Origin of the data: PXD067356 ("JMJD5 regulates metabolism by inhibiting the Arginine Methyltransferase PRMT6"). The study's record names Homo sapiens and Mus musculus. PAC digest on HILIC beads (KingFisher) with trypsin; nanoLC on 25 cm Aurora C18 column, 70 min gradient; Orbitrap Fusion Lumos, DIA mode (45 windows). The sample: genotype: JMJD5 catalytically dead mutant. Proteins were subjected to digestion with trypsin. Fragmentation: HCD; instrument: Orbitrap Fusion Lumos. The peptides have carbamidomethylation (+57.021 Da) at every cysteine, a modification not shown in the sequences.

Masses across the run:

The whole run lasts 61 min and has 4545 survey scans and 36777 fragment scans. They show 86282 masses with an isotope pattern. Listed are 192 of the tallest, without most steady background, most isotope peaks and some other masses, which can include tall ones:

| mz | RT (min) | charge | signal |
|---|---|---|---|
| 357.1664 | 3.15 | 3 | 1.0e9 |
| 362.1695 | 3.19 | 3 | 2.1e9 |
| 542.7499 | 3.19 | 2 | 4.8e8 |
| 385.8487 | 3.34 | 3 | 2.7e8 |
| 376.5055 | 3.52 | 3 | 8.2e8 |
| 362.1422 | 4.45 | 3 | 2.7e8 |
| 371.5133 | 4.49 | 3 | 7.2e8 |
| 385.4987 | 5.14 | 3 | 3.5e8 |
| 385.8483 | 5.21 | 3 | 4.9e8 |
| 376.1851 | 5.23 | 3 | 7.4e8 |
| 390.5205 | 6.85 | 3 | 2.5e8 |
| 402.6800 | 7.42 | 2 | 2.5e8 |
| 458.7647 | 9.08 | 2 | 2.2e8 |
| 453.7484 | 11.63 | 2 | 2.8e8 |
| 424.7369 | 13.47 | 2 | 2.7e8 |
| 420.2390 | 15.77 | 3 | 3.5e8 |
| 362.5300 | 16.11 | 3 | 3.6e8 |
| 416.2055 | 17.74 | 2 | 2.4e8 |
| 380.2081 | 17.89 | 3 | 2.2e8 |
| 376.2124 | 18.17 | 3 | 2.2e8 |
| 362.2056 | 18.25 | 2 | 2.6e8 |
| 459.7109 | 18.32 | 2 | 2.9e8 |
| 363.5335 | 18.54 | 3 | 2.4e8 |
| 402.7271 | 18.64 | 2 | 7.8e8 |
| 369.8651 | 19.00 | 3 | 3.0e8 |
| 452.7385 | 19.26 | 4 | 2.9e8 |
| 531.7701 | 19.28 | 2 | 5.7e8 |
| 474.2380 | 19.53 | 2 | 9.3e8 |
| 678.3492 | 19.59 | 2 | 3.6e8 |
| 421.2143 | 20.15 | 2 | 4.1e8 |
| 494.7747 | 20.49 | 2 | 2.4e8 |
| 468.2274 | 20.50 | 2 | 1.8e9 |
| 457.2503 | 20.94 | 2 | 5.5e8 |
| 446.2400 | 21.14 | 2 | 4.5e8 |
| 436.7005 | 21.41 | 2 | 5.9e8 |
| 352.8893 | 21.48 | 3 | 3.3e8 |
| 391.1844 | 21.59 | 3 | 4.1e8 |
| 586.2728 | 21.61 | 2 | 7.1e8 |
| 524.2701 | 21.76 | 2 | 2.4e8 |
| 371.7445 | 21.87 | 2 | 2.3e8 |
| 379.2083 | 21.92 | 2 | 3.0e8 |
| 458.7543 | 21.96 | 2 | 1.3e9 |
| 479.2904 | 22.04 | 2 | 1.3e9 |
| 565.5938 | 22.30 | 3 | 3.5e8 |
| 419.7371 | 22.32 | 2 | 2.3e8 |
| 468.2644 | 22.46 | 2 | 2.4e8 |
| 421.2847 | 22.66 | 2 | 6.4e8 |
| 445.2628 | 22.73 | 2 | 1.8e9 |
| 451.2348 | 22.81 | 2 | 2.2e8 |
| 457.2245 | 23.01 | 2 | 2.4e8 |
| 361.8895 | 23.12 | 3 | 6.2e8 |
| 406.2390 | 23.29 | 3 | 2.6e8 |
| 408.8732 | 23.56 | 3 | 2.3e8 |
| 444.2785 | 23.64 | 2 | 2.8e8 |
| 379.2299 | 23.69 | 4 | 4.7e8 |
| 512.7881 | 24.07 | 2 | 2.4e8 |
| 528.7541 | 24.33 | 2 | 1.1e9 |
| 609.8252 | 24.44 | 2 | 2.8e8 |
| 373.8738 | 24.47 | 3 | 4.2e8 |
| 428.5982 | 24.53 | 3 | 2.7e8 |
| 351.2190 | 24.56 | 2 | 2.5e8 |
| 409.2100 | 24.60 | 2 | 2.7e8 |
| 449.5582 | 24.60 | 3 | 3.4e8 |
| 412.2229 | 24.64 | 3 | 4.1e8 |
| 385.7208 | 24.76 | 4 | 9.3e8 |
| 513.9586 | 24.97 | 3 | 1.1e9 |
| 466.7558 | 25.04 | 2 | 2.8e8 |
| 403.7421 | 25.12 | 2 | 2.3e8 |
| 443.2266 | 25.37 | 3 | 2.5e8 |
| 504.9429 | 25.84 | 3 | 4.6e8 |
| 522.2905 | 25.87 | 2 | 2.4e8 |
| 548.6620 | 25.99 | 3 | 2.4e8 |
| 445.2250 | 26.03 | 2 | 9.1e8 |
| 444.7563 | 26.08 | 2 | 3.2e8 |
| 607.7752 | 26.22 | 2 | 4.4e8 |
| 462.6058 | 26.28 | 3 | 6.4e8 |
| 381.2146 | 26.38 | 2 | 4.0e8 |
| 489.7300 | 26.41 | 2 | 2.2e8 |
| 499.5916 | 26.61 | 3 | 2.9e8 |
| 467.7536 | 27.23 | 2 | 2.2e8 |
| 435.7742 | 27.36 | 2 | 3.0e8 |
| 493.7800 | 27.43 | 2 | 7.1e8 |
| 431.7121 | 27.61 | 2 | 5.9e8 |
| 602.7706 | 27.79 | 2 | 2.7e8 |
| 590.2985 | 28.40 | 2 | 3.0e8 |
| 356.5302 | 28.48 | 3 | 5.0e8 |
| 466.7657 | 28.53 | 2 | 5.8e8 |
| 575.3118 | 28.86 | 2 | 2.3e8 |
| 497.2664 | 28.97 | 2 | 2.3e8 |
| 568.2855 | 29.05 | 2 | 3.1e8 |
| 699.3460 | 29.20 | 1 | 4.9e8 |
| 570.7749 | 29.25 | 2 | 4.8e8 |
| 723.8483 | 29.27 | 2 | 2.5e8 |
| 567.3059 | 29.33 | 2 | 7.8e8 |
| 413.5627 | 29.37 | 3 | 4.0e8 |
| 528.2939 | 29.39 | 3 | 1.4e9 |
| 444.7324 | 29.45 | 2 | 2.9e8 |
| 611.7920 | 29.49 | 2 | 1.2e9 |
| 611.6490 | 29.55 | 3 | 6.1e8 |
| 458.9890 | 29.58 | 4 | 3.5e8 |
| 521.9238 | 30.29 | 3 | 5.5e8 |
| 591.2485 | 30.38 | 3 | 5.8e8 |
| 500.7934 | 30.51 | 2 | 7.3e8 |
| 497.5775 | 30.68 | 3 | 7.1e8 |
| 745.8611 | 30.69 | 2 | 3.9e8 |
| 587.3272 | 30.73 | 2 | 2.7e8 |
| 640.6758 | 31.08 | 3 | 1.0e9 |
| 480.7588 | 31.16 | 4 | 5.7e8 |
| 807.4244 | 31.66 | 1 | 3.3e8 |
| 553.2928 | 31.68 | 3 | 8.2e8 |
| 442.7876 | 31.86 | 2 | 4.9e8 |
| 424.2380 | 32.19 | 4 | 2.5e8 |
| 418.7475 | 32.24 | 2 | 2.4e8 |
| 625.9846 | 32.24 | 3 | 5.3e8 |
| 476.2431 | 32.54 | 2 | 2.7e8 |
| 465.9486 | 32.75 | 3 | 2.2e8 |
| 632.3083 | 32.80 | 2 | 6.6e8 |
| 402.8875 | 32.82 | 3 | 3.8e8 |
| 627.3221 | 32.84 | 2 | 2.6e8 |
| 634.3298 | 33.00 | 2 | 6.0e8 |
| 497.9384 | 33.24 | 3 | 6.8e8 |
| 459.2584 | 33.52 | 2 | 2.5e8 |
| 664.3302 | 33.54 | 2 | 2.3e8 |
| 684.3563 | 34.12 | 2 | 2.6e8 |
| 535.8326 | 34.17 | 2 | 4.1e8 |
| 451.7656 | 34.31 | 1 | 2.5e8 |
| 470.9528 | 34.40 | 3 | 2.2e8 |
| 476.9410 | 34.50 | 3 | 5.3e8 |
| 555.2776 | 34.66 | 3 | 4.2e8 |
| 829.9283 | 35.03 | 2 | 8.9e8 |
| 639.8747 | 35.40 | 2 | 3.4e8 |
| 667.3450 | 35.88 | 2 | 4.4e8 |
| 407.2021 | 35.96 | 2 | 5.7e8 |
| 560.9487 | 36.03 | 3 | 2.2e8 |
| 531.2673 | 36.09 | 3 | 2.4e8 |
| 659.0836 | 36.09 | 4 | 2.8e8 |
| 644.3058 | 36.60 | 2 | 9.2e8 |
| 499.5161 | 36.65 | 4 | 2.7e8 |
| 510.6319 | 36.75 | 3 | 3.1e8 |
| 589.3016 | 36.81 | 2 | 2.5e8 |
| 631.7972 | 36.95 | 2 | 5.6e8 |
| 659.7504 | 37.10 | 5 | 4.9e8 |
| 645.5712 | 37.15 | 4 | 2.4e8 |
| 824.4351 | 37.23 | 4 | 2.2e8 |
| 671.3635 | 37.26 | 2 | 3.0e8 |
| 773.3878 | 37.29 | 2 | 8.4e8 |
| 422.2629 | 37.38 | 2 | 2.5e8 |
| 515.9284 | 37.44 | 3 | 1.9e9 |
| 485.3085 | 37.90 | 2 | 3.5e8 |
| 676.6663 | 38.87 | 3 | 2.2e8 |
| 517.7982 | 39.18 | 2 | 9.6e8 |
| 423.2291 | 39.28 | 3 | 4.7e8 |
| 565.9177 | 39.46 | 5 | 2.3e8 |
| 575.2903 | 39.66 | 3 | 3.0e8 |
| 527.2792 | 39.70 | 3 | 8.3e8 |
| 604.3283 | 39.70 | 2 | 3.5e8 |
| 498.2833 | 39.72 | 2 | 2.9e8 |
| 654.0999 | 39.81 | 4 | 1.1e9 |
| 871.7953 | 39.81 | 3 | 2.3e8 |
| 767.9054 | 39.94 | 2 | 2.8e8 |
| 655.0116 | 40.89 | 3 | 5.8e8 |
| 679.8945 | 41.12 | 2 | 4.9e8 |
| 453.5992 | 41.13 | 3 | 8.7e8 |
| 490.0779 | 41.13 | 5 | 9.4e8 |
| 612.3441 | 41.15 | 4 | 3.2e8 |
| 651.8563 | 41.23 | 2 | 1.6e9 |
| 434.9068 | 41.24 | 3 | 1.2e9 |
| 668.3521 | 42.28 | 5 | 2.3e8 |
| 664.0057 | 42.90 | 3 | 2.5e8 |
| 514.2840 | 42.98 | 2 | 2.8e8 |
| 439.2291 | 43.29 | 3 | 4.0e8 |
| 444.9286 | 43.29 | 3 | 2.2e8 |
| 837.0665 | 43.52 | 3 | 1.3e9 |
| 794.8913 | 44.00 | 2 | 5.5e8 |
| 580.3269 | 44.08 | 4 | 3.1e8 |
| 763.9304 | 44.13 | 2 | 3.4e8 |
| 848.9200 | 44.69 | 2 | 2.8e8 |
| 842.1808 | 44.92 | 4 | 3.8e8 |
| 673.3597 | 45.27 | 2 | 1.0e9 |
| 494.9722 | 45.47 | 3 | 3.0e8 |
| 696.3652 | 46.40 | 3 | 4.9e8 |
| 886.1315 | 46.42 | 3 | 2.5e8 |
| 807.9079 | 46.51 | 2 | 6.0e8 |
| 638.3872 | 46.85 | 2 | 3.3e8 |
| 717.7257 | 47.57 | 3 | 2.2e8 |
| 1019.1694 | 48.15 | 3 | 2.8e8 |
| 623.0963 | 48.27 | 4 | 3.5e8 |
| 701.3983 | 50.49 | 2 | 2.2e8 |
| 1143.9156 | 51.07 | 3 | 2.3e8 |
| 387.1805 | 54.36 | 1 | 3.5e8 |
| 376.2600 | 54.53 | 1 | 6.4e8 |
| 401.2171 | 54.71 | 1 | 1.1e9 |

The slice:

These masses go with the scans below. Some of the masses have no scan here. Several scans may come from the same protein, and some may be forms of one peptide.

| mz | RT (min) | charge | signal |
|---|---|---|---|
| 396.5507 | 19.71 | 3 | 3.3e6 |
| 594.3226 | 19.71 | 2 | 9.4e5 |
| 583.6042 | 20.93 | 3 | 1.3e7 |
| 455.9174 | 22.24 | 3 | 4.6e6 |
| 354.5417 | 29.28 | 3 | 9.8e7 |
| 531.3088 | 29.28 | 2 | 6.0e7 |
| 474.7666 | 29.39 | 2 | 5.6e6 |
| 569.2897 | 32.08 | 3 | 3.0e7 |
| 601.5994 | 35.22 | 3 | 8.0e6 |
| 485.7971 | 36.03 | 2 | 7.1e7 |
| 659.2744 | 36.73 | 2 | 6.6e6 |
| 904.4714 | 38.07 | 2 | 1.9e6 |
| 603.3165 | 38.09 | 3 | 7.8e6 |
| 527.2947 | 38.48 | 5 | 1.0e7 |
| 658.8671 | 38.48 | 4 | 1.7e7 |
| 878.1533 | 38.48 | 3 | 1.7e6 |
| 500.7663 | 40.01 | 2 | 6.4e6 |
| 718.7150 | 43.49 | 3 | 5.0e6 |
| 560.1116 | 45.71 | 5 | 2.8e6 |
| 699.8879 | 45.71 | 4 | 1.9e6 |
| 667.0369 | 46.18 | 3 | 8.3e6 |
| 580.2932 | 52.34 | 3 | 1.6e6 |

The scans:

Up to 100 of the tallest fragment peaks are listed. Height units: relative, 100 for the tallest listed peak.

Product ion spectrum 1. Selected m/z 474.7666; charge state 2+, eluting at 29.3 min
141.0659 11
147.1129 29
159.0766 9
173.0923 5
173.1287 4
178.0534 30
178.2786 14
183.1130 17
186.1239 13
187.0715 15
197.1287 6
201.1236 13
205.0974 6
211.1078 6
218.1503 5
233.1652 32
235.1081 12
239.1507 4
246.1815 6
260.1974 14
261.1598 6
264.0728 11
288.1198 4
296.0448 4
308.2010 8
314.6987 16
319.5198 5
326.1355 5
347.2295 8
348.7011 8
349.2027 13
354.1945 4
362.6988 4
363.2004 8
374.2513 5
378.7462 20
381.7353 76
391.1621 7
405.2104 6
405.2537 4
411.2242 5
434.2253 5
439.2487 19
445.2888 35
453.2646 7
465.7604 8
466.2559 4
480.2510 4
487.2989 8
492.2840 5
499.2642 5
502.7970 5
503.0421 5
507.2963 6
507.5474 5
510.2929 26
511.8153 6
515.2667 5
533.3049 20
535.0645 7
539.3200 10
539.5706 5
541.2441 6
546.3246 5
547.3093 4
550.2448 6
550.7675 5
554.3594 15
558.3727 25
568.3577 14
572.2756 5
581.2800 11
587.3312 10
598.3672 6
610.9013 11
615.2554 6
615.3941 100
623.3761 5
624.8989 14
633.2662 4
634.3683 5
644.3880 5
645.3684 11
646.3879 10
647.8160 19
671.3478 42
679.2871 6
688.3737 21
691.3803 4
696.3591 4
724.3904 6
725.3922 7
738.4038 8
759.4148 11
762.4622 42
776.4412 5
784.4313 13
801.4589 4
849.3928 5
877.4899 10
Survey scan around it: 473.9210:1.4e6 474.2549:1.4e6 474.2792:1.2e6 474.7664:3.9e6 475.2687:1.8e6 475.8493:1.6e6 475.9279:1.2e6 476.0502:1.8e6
Likeliest peptide: ADFGLARAK
Chance of being right: 0.99
Annotation: y(1) (147.1129); a(2) (159.0766); b(2) (187.0715); y(2)-NH3 (201.1236); y(2) (218.1503); y(6) 2+ (308.2010); y(3) (374.2513); y(7) 2+ (381.7353); b(4) (391.1621); y(8) 2+ (439.2487); y(4) (445.2888); precursor-H2O 2+ (465.7604); precursor-NH3 2+ (466.2559); y(5) (558.3727); y(6)-NH3 (598.3672); y(6) (615.3941); y(7) (762.4622); y(8) (877.4899)

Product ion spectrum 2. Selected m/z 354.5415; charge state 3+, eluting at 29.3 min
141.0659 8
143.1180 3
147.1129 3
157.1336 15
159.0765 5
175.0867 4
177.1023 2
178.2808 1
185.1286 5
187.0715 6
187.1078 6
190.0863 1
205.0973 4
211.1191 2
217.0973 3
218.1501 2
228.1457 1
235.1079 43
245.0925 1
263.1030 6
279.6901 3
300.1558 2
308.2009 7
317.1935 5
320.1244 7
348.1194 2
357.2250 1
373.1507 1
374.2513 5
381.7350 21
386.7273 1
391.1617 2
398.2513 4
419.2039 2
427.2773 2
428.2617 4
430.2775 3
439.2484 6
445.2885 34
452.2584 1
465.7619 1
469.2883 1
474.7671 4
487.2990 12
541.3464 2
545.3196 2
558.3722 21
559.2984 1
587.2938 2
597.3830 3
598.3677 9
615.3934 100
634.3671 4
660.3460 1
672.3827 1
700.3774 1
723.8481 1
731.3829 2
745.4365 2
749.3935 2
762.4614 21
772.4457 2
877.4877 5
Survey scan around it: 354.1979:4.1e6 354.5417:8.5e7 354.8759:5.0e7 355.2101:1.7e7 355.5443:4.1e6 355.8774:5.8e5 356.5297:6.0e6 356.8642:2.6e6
Relative to scan 1, this peptide measures about 113.08 Da heavier. The peaks in common include that scan's y(4), y(5), y(6), y(6) 2+, y(7), y(7) 2+, y(8) and y(8) 2+. Moved by the same mass: that scan's b(2) to 300.1558 (b(3) here).
Likeliest peptide: LADFGLARAK
Chance of being right: 0.99
Annotation: y(1) (147.1129); a(2) (157.1336); internal-AD-CO (159.0765); internal-FG-CO (177.1023); b(2) (185.1286); internal-AD (187.0715); internal-FG (205.0973); y(2) (218.1501); internal-AR (228.1457); internal-DF-CO (235.1079); internal-DF (263.1030); y(5) 2+ (279.6901); b(3) (300.1558); y(6) 2+ (308.2009); internal-DFG (320.1244); y(3)-NH3 (357.2250); y(3) (374.2513); y(7) 2+ (381.7350); internal-ADFG (391.1617); internal-GLAR (398.2513); y(4)-H2O (427.2773); y(4)-NH3 (428.2617); y(8) 2+ (439.2484); y(4) (445.2885); y(9)-H2O 2+ (465.7619); y(9) 2+ (474.7671); y(5)-NH3 (541.3464); y(5) (558.3722); y(6)-NH3 (598.3677); y(6) (615.3934); y(7)-NH3 (745.4365); y(7) (762.4614); y(8) (877.4877)

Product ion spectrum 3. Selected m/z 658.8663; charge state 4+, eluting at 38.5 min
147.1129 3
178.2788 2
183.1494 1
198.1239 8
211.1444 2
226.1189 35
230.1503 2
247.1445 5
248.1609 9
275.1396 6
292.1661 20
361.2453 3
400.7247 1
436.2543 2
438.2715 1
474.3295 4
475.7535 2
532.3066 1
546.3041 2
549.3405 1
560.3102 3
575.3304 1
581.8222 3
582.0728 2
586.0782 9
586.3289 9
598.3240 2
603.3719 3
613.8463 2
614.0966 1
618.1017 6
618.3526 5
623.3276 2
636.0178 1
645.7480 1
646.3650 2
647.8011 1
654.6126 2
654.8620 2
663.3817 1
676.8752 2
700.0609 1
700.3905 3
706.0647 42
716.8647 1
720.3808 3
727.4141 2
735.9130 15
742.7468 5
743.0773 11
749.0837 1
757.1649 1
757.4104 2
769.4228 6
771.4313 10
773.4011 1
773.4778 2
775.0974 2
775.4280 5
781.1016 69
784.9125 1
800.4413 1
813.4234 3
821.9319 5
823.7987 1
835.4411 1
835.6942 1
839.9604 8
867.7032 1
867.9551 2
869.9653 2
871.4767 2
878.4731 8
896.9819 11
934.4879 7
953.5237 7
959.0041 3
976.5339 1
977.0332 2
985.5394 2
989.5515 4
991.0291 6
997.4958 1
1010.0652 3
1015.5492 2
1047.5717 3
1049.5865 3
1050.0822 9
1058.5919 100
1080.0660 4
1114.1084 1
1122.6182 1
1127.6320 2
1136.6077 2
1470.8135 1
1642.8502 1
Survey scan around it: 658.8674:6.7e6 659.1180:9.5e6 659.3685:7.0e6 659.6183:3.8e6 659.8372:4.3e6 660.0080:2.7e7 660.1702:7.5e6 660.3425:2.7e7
Likeliest peptide: YKPQPLINHAPRLDSEGIELITK
Chance of being right: 0.99
Annotation: y(1) (147.1129); internal-PL-CO (183.1494); internal-PQ-CO (198.1239); internal-PL (211.1444); internal-PQ (226.1189); y(2)-H2O (230.1503); y(2) (248.1609); b(2)-NH3 (275.1396); b(2) (292.1661); y(3) (361.2453); internal-PQPL (436.2543); internal-PLIN (438.2715); y(4) (474.3295); b(9) 2+ (546.3041); internal-PQPLI (549.3405); y(15) 3+ (560.3102); internal-PLINH (575.3304); b(10) 2+ (581.8222); y(21) 4+ (586.0782); y(21) 4+ isotope (586.3289); y(16) 3+ (598.3240); y(5) (603.3719); y(22) 4+ (618.1017); y(22) 4+ isotope (618.3526); y(17) 3+ (636.0178); internal-PLINHA (646.3650); precursor-NH3 4+ (654.6126); precursor-NH3 4+ isotope (654.8620); internal-PQPLIN (663.3817); y(19) 3+ (706.0647); b(19) 3+ (720.3808); b(6) (727.4141); y(13) 2+ (735.9130); y(14) 2+ (771.4313); y(7) (773.4778); y(21) 3+ (781.1016); y(22) 3+ (823.7987); y(15) 2+ (839.9604); y(16) 2+ (896.9819); y(17) 2+ (953.5237); b(17) 2+ (959.0041); y(9) (989.5515); y(18) 2+ (1010.0652); b(18) 2+ (1015.5492); y(19)-H2O 2+ (1049.5865); y(19)-NH3 2+ (1050.0822); y(19) 2+ (1058.5919); b(19) 2+ (1080.0660); y(20)-NH3 2+ (1114.1084); y(20) 2+ (1122.6182); b(20) 2+ (1136.6077); y(13) (1470.8135)

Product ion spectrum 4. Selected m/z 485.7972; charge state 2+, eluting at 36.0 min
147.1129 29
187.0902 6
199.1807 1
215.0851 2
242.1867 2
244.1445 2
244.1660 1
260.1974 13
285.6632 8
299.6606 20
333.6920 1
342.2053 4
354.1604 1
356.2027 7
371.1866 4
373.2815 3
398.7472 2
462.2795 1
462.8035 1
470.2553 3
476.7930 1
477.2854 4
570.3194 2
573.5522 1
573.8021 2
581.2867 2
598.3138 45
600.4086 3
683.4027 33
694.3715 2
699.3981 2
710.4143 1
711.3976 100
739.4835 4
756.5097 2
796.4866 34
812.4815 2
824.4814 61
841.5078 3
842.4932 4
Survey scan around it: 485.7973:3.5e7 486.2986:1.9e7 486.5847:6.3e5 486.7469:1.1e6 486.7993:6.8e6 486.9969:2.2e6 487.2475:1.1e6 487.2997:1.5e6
Likeliest peptide: unassigned

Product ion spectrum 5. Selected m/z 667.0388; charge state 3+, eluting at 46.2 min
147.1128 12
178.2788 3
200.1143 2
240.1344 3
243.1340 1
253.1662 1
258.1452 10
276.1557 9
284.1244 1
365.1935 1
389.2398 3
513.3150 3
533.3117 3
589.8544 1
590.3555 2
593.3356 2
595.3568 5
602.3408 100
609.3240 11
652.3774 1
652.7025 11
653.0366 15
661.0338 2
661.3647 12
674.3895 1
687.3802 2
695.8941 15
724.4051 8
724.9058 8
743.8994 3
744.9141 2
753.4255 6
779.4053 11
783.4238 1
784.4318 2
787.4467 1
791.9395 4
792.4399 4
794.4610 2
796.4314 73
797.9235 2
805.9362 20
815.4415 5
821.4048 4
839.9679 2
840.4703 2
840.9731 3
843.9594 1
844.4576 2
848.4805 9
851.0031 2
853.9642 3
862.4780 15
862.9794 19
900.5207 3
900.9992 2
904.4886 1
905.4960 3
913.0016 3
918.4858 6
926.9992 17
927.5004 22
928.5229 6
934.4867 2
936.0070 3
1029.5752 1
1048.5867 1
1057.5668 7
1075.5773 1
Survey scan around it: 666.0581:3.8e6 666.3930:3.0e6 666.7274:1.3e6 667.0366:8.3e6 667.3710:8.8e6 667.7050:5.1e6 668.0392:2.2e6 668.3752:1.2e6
Likeliest peptide: (+43.01)-RLSLPADIRIPDGYLEK
Chance of being right: 0.75
Could also be: something unlisted, probability 0.25
Annotation: y(1) (147.1128); b(1) (200.1143); internal-LE (243.1340); y(2)-H2O (258.1452); y(2) (276.1557); internal-PAD (284.1244); y(3) (389.2398); b(4) (513.3150); b(9) 2+ (533.3117); b(10) 2+ (589.8544); b(10) 2+ isotope (590.3555); b(5)-NH3 (593.3356); y(10) 2+ (602.3408); y(5) (609.3240); precursor-H2O 3+ (661.0338); precursor-NH3 3+ (661.3647); b(12)-NH3 2+ (687.3802); b(12) 2+ (695.8941); b(13) 2+ (724.4051); b(13) 2+ isotope (724.9058); y(13) 2+ (743.8994); b(7)-NH3 (779.4053); b(7) (796.4314); b(14) 2+ (805.9362); y(7) (821.4048); y(15) 2+ (843.9594); y(15) 2+ isotope (844.4576); b(15)-NH3 2+ (853.9642); b(15) 2+ (862.4780); b(15) 2+ isotope (862.9794); b(16)-NH3 2+ (918.4858); b(16) 2+ (926.9992); b(16) 2+ isotope (927.5004); y(8) (934.4867); b(9)-NH3 (1048.5867)

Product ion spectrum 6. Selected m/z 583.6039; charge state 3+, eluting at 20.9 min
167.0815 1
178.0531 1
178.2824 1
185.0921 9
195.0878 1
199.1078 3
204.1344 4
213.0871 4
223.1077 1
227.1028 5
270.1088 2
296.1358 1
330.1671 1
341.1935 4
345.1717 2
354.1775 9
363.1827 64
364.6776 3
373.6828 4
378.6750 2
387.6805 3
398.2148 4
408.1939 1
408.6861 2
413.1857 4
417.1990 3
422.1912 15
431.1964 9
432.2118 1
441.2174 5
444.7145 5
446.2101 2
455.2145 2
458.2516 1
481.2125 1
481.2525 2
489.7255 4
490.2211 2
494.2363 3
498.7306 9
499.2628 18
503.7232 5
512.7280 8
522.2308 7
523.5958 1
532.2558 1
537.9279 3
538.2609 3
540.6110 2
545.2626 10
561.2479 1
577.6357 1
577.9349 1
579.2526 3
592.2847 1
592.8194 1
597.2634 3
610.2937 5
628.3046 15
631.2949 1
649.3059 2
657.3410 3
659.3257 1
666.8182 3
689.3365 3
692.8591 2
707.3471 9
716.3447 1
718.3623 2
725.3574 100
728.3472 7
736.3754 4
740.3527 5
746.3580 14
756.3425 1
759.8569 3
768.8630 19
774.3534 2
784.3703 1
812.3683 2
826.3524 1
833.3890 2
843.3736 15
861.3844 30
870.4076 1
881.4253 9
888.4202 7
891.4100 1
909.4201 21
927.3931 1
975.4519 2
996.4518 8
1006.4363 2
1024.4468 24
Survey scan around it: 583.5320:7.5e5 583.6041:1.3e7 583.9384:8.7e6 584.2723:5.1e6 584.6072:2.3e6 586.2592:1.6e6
Likeliest peptide: DPGFRNSSYPETGHGK
Chance of being right: 0.99
Annotation: a(2) (185.0921); internal-GH (195.0878); internal-PE-CO (199.1078); y(2) (204.1344); b(2) (213.0871); internal-PE (227.1028); b(3) (270.1088); internal-TGH (296.1358); y(3) (341.1935); y(7)-H2O 2+ (354.1775); y(7) 2+ (363.1827); b(7)-H2O 2+ (378.6750); b(7) 2+ (387.6805); y(4) (398.2148); b(8)-H2O 2+ (422.1912); b(8) 2+ (431.1964); y(8) 2+ (444.7145); internal-PGFR (458.2516); y(5)-H2O (481.2525); y(5) (499.2628); b(9)-H2O 2+ (503.7232); b(9) 2+ (512.7280); internal-PETGH (522.2308); y(15) 3+ (545.2626); precursor-NH3 3+ (577.9349); internal-PETGHG (579.2526); y(6)-H2O (610.2937); y(6) (628.3046); internal-PGFRNS (659.3257); y(12) 2+ (666.8182); y(7)-H2O (707.3471); y(7) (725.3574); y(13) 2+ (740.3527); a(7) (746.3580); b(7)-H2O (756.3425); y(14)-H2O 2+ (759.8569); y(14) 2+ (768.8630); b(7) (774.3534); a(8) (833.3890); b(8)-H2O (843.3736); b(8) (861.3844); y(8)-H2O (870.4076); y(8) (888.4202); y(9) (975.4519); a(9) (996.4518); b(9)-H2O (1006.4363); b(9) (1024.4468)

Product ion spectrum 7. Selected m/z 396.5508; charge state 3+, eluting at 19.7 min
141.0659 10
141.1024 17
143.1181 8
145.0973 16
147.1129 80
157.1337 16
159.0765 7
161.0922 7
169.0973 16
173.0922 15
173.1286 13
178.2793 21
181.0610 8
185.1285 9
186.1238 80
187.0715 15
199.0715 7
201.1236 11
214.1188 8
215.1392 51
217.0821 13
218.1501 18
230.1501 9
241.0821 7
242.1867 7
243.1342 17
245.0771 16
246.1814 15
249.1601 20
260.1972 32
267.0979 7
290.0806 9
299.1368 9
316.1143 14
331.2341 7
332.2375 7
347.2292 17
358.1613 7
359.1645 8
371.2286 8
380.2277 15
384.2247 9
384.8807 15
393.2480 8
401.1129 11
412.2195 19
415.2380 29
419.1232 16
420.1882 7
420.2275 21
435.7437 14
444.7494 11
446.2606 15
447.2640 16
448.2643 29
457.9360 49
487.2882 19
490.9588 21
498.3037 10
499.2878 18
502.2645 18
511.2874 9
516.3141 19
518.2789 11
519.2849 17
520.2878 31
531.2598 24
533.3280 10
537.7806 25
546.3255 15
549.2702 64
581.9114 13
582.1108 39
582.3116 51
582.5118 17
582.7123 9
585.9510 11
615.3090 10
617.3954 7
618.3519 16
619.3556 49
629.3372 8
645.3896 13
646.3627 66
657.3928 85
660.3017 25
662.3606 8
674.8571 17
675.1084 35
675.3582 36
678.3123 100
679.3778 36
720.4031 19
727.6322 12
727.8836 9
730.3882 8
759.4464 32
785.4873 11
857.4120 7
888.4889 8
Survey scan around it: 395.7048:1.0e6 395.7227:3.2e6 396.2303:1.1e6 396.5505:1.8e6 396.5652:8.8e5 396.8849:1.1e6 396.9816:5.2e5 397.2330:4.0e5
Likeliest peptide: IADELGNRTAK
Chance of being right: 0.99
Annotation: y(1) (147.1129); a(2) (157.1337); b(2) (185.1285); y(2)-NH3 (201.1236); y(2) (218.1501); y(7) 2+ (380.2277); y(8)-H2O 2+ (435.7437); y(8) 2+ (444.7494); y(9) 2+ (502.2645); y(10) 2+ (537.7806); y(6)-NH3 (629.3372); y(6) (646.3627); y(7) (759.4464); y(8) (888.4889)

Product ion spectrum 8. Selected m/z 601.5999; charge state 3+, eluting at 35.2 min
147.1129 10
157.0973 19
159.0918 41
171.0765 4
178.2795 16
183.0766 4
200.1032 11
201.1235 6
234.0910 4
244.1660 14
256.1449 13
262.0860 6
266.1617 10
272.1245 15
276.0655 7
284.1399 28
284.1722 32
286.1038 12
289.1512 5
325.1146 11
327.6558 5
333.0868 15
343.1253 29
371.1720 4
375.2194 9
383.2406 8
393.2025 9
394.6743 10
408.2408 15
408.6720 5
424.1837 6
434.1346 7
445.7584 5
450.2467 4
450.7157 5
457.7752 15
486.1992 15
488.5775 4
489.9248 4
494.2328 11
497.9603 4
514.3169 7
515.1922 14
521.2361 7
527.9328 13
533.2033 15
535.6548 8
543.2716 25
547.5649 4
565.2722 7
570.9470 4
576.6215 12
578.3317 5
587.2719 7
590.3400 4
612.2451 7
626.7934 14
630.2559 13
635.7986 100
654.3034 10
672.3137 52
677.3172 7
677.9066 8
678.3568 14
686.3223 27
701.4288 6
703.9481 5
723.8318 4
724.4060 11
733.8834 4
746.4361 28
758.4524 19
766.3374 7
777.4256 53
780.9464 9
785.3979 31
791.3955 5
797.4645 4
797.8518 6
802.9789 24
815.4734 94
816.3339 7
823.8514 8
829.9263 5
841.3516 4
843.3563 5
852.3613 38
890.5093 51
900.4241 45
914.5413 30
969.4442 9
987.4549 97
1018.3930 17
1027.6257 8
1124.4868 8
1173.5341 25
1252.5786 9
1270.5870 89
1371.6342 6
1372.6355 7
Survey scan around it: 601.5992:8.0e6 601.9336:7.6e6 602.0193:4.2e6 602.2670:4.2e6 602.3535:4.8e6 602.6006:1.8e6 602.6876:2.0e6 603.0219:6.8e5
Likeliest peptide: VGDCTPWSDIECVHK
Chance of being right: 0.99
Annotation: y(1) (147.1129); b(2) (157.0973); imm(W) (159.0918); internal-CT-CO (234.0910); internal-PW-CO (256.1449); internal-CT (262.0860); y(2)-H2O (266.1617); b(3) (272.1245); internal-DC (276.0655); internal-PW (284.1399); y(2) (284.1722); y(5)-H2O 2+ (327.6558); internal-GDC (333.0868); internal-PWS (371.1720); y(3) (383.2406); y(6) 2+ (393.2025); internal-GDCT (434.1346); y(7) 2+ (450.7157); internal-PWSD (486.1992); y(8) 2+ (494.2328); b(5)-H2O (515.1922); b(5) (533.2033); y(4) (543.2716); y(9) 2+ (587.2719); b(6)-H2O (612.2451); y(10)-H2O 2+ (626.7934); b(6) (630.2559); y(10) 2+ (635.7986); y(5)-H2O (654.3034); y(5) (672.3137); y(11)-H2O 2+ (677.3172); y(11) 2+ (686.3223); y(12) 2+ (766.3374); y(6) (785.3979); b(7) (816.3339); y(13) 2+ (823.8514); y(14)-H2O 2+ (843.3563); y(14) 2+ (852.3613); y(7) (900.4241); y(8)-H2O (969.4442); y(8) (987.4549); b(9) (1018.3930); y(9) (1173.5341); y(10)-H2O (1252.5786); y(10) (1270.5870); y(11) (1371.6342); y(11) isotope (1372.6355)
Looks chimeric with: AQIHDLVLVGGSTRIPK (3+), giving b(2) (200.1032); y(2) (244.1660); b(4) (450.2467); b(5) (565.2722); b(6) (678.3568); y(6) (701.4288); y(7) (758.4524); b(7) (777.4256); y(8) (815.4734); b(8) (890.5093); y(9) (914.5413); y(10) (1027.6257)

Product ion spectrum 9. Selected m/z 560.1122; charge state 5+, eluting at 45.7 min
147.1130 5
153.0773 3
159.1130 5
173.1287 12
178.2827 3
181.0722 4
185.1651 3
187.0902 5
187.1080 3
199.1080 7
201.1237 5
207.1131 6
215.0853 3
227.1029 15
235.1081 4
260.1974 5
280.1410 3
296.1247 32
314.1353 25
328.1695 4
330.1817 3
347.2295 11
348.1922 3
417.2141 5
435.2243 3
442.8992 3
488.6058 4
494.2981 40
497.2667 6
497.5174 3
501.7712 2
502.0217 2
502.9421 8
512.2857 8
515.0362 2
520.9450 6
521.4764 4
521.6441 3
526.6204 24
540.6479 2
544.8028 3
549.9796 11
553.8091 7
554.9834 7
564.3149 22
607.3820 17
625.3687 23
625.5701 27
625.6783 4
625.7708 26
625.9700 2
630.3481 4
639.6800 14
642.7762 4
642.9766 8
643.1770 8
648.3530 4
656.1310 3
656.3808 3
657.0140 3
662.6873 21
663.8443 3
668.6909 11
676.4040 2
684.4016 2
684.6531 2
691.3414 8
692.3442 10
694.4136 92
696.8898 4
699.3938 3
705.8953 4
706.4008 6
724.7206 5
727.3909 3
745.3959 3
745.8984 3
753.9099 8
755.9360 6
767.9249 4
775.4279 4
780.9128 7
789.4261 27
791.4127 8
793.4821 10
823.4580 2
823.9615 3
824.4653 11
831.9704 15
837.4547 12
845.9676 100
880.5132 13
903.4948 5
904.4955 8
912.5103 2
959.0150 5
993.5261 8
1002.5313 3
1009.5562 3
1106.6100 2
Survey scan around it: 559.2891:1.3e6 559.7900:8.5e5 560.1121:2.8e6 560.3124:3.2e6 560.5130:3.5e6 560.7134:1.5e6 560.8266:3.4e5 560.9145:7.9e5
Likeliest peptide: (+43.01)-HVYFRSLGPRIHALPESVSIFSLK
Chance of being right: 0.85
Could also be: something unlisted, probability 0.15
Annotation: y(1) (147.1130); a(1) (153.0773); internal-SV-CO (159.1130); internal-SL-CO (173.1287); b(1) (181.0722); internal-SV (187.1080); internal-PE-CO (199.1080); internal-SL (201.1237); internal-FS-CO (207.1131); internal-PE (227.1029); internal-FS (235.1081); y(2) (260.1974); b(2) (280.1410); internal-PES-H2O (296.1247); internal-PES (314.1353); internal-SIF-H2O (330.1817); y(3) (347.2295); internal-SIF (348.1922); internal-SIFS (435.2243); y(4) (494.2981); b(12) 3+ (502.9421); b(13) 3+ (526.6204); y(10)-H2O 2+ (544.8028); y(10) 2+ (553.8091); b(14) 3+ (564.3149); y(5) (607.3820); b(16) 3+ (639.6800); b(17) 3+ (668.6909); y(6)-H2O (676.4040); y(6) (694.4136); b(12)-NH3 2+ (745.3959); b(12)-NH3 2+ isotope (745.8984); b(12) 2+ (753.9099); b(13)-NH3 2+ (780.9128); b(13) 2+ (789.4261); y(7) (793.4821); b(14)-NH3 2+ (837.4547); b(14) 2+ (845.9676); y(8) (880.5132); b(16) 2+ (959.0150); b(17)-H2O 2+ (993.5261); b(17) 2+ (1002.5313); y(9) (1009.5562); y(10) (1106.6100)

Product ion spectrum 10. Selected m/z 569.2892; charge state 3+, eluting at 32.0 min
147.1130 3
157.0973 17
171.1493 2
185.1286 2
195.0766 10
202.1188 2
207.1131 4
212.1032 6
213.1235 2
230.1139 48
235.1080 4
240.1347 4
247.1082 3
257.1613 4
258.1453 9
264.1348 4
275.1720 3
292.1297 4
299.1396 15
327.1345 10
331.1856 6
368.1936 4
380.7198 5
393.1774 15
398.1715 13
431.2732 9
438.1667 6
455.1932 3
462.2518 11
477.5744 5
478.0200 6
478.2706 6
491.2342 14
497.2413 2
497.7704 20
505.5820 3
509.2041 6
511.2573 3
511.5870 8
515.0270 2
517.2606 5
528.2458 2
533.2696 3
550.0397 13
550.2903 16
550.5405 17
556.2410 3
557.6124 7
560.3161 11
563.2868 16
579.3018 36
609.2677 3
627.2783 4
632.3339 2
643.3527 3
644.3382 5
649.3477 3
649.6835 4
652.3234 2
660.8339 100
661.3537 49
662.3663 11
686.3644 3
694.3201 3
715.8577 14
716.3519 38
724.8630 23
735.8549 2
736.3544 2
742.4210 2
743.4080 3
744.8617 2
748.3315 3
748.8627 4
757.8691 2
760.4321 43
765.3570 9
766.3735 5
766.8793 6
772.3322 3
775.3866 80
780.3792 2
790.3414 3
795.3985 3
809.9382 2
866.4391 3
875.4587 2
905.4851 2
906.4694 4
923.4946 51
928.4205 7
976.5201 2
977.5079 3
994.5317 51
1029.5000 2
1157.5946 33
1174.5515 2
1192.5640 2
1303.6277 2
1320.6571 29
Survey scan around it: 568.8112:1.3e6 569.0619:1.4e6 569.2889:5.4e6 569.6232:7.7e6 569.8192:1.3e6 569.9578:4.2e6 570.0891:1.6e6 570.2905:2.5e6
Likeliest peptide: GVTQYYAYVTERQK
Chance of being right: 0.99
Annotation: y(1) (147.1130); b(2) (157.0973); internal-TQ-CO (202.1188); internal-YA-CO (207.1131); internal-TQ-H2O (212.1032); internal-TQ (230.1139); internal-YA (235.1080); b(3)-H2O (240.1347); y(2)-H2O (257.1613); b(3) (258.1453); internal-QY-CO (264.1348); y(2) (275.1720); internal-QY (292.1297); internal-YY-CO (299.1396); internal-YY (327.1345); y(5) 2+ (331.1856); b(4)-H2O (368.1936); y(6) 2+ (380.7198); internal-TQY (393.1774); internal-YYA (398.1715); y(3) (431.2732); internal-QYY (455.1932); y(7) 2+ (462.2518); internal-YAYV (497.2413); y(8) 2+ (497.7704); y(12) 3+ (517.2606); internal-TQYY (556.2410); y(4) (560.3161); precursor-H2O 3+ (563.2868); y(9) 2+ (579.3018); y(5)-H2O (643.3527); y(5)-NH3 (644.3382); y(10)-NH3 2+ (652.3234); y(10) 2+ (660.8339); b(6)-H2O (694.3201); y(11)-H2O 2+ (715.8577); b(12) 2+ (716.3519); y(11) 2+ (724.8630); y(6)-H2O (742.4210); y(6)-NH3 (743.4080); y(6) (760.4321); b(7)-H2O (765.3570); y(12)-NH3 2+ (766.8793); y(12) 2+ (775.3866); b(13) 2+ (780.3792); y(7)-H2O (905.4851); y(7)-NH3 (906.4694); y(7) (923.4946); b(8)-H2O (928.4205); y(8)-H2O (976.5201); y(8)-NH3 (977.5079); y(8) (994.5317); y(9) (1157.5946); y(10)-NH3 (1303.6277); y(10) (1320.6571)

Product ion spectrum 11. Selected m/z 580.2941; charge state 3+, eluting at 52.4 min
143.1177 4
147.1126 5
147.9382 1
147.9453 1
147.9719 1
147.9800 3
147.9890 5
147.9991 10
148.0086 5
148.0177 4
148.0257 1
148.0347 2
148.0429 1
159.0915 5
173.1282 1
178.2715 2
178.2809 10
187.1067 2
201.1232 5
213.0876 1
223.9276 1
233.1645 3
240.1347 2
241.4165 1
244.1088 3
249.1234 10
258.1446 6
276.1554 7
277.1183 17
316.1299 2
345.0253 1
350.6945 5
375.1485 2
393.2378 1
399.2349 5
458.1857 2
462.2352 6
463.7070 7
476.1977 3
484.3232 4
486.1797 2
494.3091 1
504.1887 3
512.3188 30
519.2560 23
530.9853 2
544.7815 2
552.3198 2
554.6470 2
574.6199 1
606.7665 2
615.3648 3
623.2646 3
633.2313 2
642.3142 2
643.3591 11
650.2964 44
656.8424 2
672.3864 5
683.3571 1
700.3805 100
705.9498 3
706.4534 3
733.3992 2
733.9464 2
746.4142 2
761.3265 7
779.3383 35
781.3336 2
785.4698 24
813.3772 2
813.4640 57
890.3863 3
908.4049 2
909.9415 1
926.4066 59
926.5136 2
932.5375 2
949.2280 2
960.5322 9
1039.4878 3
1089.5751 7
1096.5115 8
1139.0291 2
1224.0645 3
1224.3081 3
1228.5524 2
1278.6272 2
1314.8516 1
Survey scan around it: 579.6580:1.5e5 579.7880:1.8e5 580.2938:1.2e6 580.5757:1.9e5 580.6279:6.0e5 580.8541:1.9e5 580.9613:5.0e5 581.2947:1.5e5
Likeliest peptide: RELLMGIFEMGWEK
Chance of being right: 0.99
Annotation: y(1) (147.1126); imm(W) (159.0915); internal-GW (244.1088); internal-FE-CO (249.1234); y(2)-H2O (258.1446); y(2) (276.1554); internal-FE (277.1183); internal-WE (316.1299); b(6) 2+ (350.6945); internal-MGW (375.1485); b(3) (399.2349); y(3) (462.2352); y(7) 2+ (463.7070); a(4) (484.3232); b(4)-H2O (494.3091); internal-EMGW (504.1887); b(4) (512.3188); y(4) (519.2560); precursor-NH3 3+ (574.6199); a(5) (615.3648); b(5) (643.3591); y(5) (650.2964); a(6) (672.3864); b(6)-NH3 (683.3571); b(6) (700.3805); y(6)-H2O (761.3265); y(6) (779.3383); a(7) (785.4698); b(7) (813.4640); y(7)-H2O (908.4049); y(7) (926.4066); a(8) (932.5375); b(8) (960.5322); y(8) (1039.4878); b(9) (1089.5751); y(9) (1096.5115)

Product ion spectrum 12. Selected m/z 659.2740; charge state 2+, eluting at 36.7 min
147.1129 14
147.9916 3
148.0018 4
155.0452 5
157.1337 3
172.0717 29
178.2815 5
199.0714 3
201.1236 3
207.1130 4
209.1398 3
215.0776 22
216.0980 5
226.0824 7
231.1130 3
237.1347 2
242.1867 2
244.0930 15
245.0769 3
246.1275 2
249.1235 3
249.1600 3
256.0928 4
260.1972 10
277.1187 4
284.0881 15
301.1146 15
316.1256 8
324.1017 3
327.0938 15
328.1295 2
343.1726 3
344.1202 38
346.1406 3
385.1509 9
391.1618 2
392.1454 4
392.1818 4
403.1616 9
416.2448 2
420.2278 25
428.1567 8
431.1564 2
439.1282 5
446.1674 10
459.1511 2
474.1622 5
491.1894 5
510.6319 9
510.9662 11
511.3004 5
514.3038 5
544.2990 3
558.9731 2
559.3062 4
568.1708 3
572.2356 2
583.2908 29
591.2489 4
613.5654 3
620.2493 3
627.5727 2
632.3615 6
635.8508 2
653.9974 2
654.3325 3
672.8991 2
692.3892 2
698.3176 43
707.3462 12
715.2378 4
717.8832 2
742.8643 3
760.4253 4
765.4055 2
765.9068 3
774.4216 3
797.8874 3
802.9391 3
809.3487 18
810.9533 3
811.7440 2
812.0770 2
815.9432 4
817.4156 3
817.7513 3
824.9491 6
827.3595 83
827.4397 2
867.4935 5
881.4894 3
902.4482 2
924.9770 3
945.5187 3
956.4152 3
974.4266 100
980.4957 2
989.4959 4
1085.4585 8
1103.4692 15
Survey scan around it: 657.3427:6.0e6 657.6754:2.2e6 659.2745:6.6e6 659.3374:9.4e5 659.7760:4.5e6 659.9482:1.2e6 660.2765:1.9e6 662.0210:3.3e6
Likeliest peptide: (+43.01)-GNEFEDYCLK
Chance of being right: 0.85
Could also be: something unlisted, probability 0.15
Annotation: y(1) (147.1129); b(2) (215.0776); internal-NE-CO (216.0980); internal-NE-H2O (226.0824); y(2)-H2O (242.1867); internal-NE (244.0930); internal-ED (245.0769); internal-EF-CO (249.1235); y(2) (260.1972); internal-EF (277.1187); a(3) (316.1256); internal-YC (324.1017); b(3)-NH3 (327.0938); b(3) (344.1202); internal-NEF (391.1618); internal-FED (392.1454); y(3) (420.2278); internal-DYC (439.1282); b(4)-NH3 (474.1622); b(4) (491.1894); internal-EDYC (568.1708); y(4) (583.2908); y(5) (698.3176); y(6)-H2O (809.3487); y(6) (827.3595); y(7)-H2O (956.4152); y(7) (974.4266); y(8)-H2O (1085.4585); y(8) (1103.4692)

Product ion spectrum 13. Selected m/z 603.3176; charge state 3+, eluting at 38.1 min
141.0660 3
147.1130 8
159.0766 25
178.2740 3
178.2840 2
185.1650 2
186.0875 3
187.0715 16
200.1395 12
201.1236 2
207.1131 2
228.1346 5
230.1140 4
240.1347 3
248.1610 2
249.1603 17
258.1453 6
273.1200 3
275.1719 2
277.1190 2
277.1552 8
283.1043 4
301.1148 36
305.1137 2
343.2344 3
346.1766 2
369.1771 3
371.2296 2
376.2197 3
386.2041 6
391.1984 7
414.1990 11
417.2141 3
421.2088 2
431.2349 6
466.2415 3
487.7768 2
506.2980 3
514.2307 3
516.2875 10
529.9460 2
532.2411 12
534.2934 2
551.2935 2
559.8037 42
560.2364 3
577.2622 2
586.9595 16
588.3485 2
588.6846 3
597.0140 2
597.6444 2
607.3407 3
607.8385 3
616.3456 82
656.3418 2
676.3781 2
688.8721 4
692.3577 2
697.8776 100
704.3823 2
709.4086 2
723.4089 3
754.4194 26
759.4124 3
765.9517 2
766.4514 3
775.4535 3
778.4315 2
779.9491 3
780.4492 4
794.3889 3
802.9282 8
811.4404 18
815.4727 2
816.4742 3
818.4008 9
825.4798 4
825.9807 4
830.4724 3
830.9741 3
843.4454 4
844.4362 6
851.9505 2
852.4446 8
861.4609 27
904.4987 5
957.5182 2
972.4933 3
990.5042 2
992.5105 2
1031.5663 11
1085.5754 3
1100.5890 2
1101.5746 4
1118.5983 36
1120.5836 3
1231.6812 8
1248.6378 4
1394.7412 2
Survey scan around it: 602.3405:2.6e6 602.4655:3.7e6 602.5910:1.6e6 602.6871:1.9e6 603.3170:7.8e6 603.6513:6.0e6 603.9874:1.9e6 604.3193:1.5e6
Likeliest peptide: DANLYISGLPRTMTQK
Chance of being right: 0.99
Annotation: y(1) (147.1130); a(2) (159.0766); internal-AN (186.0875); b(2) (187.0715); internal-NL-CO (200.1395); internal-IS (201.1236); internal-NL (228.1346); internal-TQ (230.1140); internal-LY-CO (249.1603); y(2)-NH3 (258.1453); a(3) (273.1200); y(2) (275.1719); internal-LY (277.1552); b(3)-H2O (283.1043); b(3) (301.1148); internal-ISGL (371.2296); y(3) (376.2197); a(4) (386.2041); internal-NLY (391.1984); b(4) (414.1990); internal-YISG (421.2088); y(7) 2+ (431.2349); y(8) 2+ (487.7768); y(9) 2+ (516.2875); y(10)-NH3 2+ (551.2935); y(10) 2+ (559.8037); b(5)-NH3 (560.2364); b(5) (577.2622); precursor-NH3 3+ (597.6444); y(11)-H2O 2+ (607.3407); y(11)-NH3 2+ (607.8385); y(11) 2+ (616.3456); y(12)-H2O 2+ (688.8721); y(12) 2+ (697.8776); y(13) 2+ (754.4194); y(14)-NH3 2+ (802.9282); y(14) 2+ (811.4404); y(7)-H2O (843.4454); y(7)-NH3 (844.4362); y(7) (861.4609); y(8)-NH3 (957.5182); y(9) (1031.5663); y(10)-H2O (1100.5890); y(10)-NH3 (1101.5746); y(10) (1118.5983); y(11) (1231.6812); y(12) (1394.7412)

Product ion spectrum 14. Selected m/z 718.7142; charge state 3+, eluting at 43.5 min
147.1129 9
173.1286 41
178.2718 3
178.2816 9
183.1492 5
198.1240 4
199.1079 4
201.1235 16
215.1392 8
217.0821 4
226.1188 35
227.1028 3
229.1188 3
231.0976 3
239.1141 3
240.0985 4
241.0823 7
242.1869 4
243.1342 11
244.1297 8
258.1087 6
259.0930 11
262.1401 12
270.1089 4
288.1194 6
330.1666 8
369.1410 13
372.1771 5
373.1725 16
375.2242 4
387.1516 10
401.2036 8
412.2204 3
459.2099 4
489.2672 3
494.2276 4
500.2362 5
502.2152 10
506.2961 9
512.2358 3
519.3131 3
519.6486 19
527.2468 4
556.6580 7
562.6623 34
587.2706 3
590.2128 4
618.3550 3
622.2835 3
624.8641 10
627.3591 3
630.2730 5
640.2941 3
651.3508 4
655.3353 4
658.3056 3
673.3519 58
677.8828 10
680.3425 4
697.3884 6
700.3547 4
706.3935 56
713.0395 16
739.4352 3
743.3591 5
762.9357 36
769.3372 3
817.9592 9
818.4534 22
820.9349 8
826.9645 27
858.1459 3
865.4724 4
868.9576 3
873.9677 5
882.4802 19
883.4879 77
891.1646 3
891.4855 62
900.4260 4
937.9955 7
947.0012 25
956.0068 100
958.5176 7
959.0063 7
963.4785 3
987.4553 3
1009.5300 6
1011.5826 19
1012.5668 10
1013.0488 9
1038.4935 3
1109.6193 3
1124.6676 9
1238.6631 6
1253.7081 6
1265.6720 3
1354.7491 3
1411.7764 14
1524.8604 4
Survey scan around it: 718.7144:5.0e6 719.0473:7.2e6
Likeliest peptide: (+43.01)-SIEEQLGTEIKPIPSNIDK
Chance of being right: 0.85
Could also be: something unlisted, probability 0.15
Annotation: y(1) (147.1129); internal-ID-CO (201.1235); internal-IE-CO (215.1392); b(2)-H2O (226.1188); internal-ID (229.1188); internal-TE (231.0976); internal-EQ-H2O (240.0985); internal-EE-H2O (241.0823); internal-IK (242.1869); internal-IE (243.1342); b(2) (244.1297); internal-EQ (258.1087); internal-EE (259.0930); y(2) (262.1401); internal-GTE-H2O (270.1089); internal-GTE (288.1194); internal-EEQ-H2O (369.1410); internal-IEE (372.1771); b(3) (373.1725); y(3) (375.2242); internal-EEQ (387.1516); internal-LGTE (401.2036); internal-IPSN (412.2204); y(4) (489.2672); internal-IEEQ (500.2362); b(4) (502.2152); y(9) 2+ (506.2961); internal-PSNID (527.2468); y(11)-H2O 2+ (618.3550); y(11) 2+ (627.3591); b(5) (630.2730); y(6)-H2O (655.3353); y(6) (673.3519); y(12) 2+ (677.8828); y(13)-H2O 2+ (697.3884); y(13) 2+ (706.3935); precursor-NH3 3+ (713.0395); b(6) (743.3591); y(14) 2+ (762.9357); y(15)-H2O 2+ (817.9592); y(15)-NH3 2+ (818.4534); y(15) 2+ (826.9645); y(8)-H2O (865.4724); y(16)-H2O 2+ (882.4802); y(8) (883.4879); y(16) 2+ (891.4855); b(17)-H2O 2+ (937.9955); b(17) 2+ (947.0012); y(17) 2+ (956.0068); y(9) (1011.5826); y(10) (1124.6676); y(11) (1253.7081); y(12) (1354.7491); y(13) (1411.7764); y(14) (1524.8604)

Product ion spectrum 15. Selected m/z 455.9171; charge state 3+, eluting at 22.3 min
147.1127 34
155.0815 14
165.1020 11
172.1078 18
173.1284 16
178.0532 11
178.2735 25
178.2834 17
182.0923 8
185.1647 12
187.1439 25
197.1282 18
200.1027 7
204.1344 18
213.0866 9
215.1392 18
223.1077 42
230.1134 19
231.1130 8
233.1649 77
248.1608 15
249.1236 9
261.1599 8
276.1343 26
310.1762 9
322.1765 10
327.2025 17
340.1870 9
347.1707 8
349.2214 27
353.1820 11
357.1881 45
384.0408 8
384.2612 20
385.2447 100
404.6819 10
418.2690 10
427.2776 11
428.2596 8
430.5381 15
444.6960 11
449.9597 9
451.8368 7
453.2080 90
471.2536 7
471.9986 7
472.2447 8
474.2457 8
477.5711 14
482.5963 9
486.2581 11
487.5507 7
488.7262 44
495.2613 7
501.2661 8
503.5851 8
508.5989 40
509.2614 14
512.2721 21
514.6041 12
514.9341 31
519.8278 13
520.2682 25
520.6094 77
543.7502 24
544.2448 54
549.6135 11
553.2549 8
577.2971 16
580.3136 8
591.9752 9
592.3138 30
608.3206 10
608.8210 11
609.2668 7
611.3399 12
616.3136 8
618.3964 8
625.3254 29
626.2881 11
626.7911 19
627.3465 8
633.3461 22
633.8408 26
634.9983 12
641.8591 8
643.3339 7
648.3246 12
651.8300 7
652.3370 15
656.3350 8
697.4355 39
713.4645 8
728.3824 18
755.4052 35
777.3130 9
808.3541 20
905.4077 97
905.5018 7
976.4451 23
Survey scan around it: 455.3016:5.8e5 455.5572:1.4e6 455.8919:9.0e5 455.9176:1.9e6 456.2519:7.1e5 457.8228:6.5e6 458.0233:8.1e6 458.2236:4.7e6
Likeliest peptide: VLREEQVYTTK
Chance of being right: 0.90
Annotation: y(1) (147.1127); a(2) (185.1647); y(2) (248.1608); y(4) (512.2721); y(9) 2+ (577.2971); y(5) (611.3399); y(10)-NH3 2+ (625.3254); b(5) (627.3465); y(10) 2+ (633.8408); b(6) (755.4052)

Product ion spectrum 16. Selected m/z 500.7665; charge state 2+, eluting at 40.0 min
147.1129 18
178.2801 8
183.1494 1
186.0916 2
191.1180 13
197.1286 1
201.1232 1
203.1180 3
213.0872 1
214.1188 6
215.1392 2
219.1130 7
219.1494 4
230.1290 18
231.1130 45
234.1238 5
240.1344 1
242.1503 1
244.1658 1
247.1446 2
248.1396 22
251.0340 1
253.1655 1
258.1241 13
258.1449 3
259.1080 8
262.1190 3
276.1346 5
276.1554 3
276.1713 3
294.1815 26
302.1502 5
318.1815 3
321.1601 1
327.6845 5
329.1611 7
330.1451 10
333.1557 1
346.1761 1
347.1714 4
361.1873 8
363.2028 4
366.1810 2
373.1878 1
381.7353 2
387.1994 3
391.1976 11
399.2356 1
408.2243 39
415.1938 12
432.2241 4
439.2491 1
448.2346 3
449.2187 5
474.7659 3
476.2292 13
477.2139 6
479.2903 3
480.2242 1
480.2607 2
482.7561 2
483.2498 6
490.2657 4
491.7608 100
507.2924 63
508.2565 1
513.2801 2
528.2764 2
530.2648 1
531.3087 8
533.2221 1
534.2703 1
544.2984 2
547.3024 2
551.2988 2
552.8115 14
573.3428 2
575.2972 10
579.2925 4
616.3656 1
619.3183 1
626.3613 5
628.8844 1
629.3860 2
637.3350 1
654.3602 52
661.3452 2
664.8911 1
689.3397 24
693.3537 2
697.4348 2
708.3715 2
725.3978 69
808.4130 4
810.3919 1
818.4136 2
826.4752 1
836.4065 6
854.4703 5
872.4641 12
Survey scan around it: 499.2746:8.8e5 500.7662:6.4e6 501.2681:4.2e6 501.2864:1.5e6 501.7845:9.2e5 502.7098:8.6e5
Likeliest peptide: QFAFVNFK
Chance of being right: 0.99
Annotation: y(1) (147.1129); internal-FA-CO (191.1180); internal-VN (214.1188); internal-FA (219.1130); internal-FV-CO (219.1494); internal-NF-CO (234.1238); internal-FV (247.1446); a(2) (248.1396); b(2)-H2O (258.1241); b(2)-NH3 (259.1080); internal-NF (262.1190); b(2) (276.1346); y(2)-H2O (276.1713); y(2) (294.1815); internal-AFV (318.1815); y(5) 2+ (327.6845); b(3)-H2O (329.1611); b(3)-NH3 (330.1451); b(3) (347.1714); internal-FVN (361.1873); y(6) 2+ (363.2028); internal-FAF (366.1810); y(3)-NH3 (391.1976); y(3) (408.2243); internal-AFVN (432.2241); b(4)-H2O (476.2292); b(4)-NH3 (477.2139); y(4)-NH3 (490.2657); precursor-H2O 2+ (491.7608); y(4) (507.2924); internal-FVNF (508.2565); b(5)-H2O (575.2972); y(5)-NH3 (637.3350); y(5) (654.3602); b(6)-H2O (689.3397); y(6)-NH3 (708.3715); y(6) (725.3978); b(7)-H2O (836.4065); y(7) (872.4641)

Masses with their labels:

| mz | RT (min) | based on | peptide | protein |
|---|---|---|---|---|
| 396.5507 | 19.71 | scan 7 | IADELGNRTAK | ZZZ3 |
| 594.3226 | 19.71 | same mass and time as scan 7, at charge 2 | IADELGNRTAK | ZZZ3 |
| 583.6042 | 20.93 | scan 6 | DPGFRNSSYPETGHGK | CDK17 |
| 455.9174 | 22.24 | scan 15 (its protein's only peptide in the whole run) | VLREEQVYTTK | N4BP2L2 (rests on one peptide) |
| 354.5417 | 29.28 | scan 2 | LADFGLARAK | CDK17 (or a close relative) |
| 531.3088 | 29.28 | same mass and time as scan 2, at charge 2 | LADFGLARAK | CDK17 (or a close relative) |
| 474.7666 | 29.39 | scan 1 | ADFGLARAK | CDK17 (or a close relative) |
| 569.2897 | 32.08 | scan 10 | GVTQYYAYVTERQK | DDX6 |
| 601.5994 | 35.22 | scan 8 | VGDCTPWSDIECVHK | TNFRSF10B |
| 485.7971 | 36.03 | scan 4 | unknown | - |
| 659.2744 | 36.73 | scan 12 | (+43.01)-GNEFEDYCLK | DDX6 |
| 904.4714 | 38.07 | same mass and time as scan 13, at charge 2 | DANLYISGLPRTMTQK | ELAVL1 |
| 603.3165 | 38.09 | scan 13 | DANLYISGLPRTMTQK | ELAVL1 |
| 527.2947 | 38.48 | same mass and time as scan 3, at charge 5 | YKPQPLINHAPRLDSEGIELITK | CDK17 |
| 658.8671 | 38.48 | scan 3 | YKPQPLINHAPRLDSEGIELITK | CDK17 |
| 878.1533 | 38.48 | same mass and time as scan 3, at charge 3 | YKPQPLINHAPRLDSEGIELITK | CDK17 |
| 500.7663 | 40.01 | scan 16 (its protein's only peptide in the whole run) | QFAFVNFK | RBM7 (rests on one peptide) |
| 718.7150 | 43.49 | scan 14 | (+43.01)-SIEEQLGTEIKPIPSNIDK | DDX6 |
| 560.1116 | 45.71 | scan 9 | (+43.01)-HVYFRSLGPRIHALPESVSIFSLK | CDK17 |
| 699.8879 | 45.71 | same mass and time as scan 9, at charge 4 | (+43.01)-HVYFRSLGPRIHALPESVSIFSLK | CDK17 |
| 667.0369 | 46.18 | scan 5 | (+43.01)-RLSLPADIRIPDGYLEK (uncertain) | CDK17, if the peptide is right |
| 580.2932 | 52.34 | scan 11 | RELLMGIFEMGWEK | DDX6 |

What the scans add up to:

- Scans 1, 2, 3, 6 and 9: 5 peptides of Cyclin-dependent kinase 17 (CDK17, Q00537). These scans cover residues 329-338, 430-452, 470-493 and 500-515 of its 523 residues. 2 of the peptides could also come from a close relative. Scan 5 may belong here too.
- Scans 10, 11, 12 and 14: 4 peptides of Probable ATP-dependent RNA helicase DDX6 (DDX6, P26196). These scans cover residues 95-118, 308-321 and 448-466 of its 483 residues.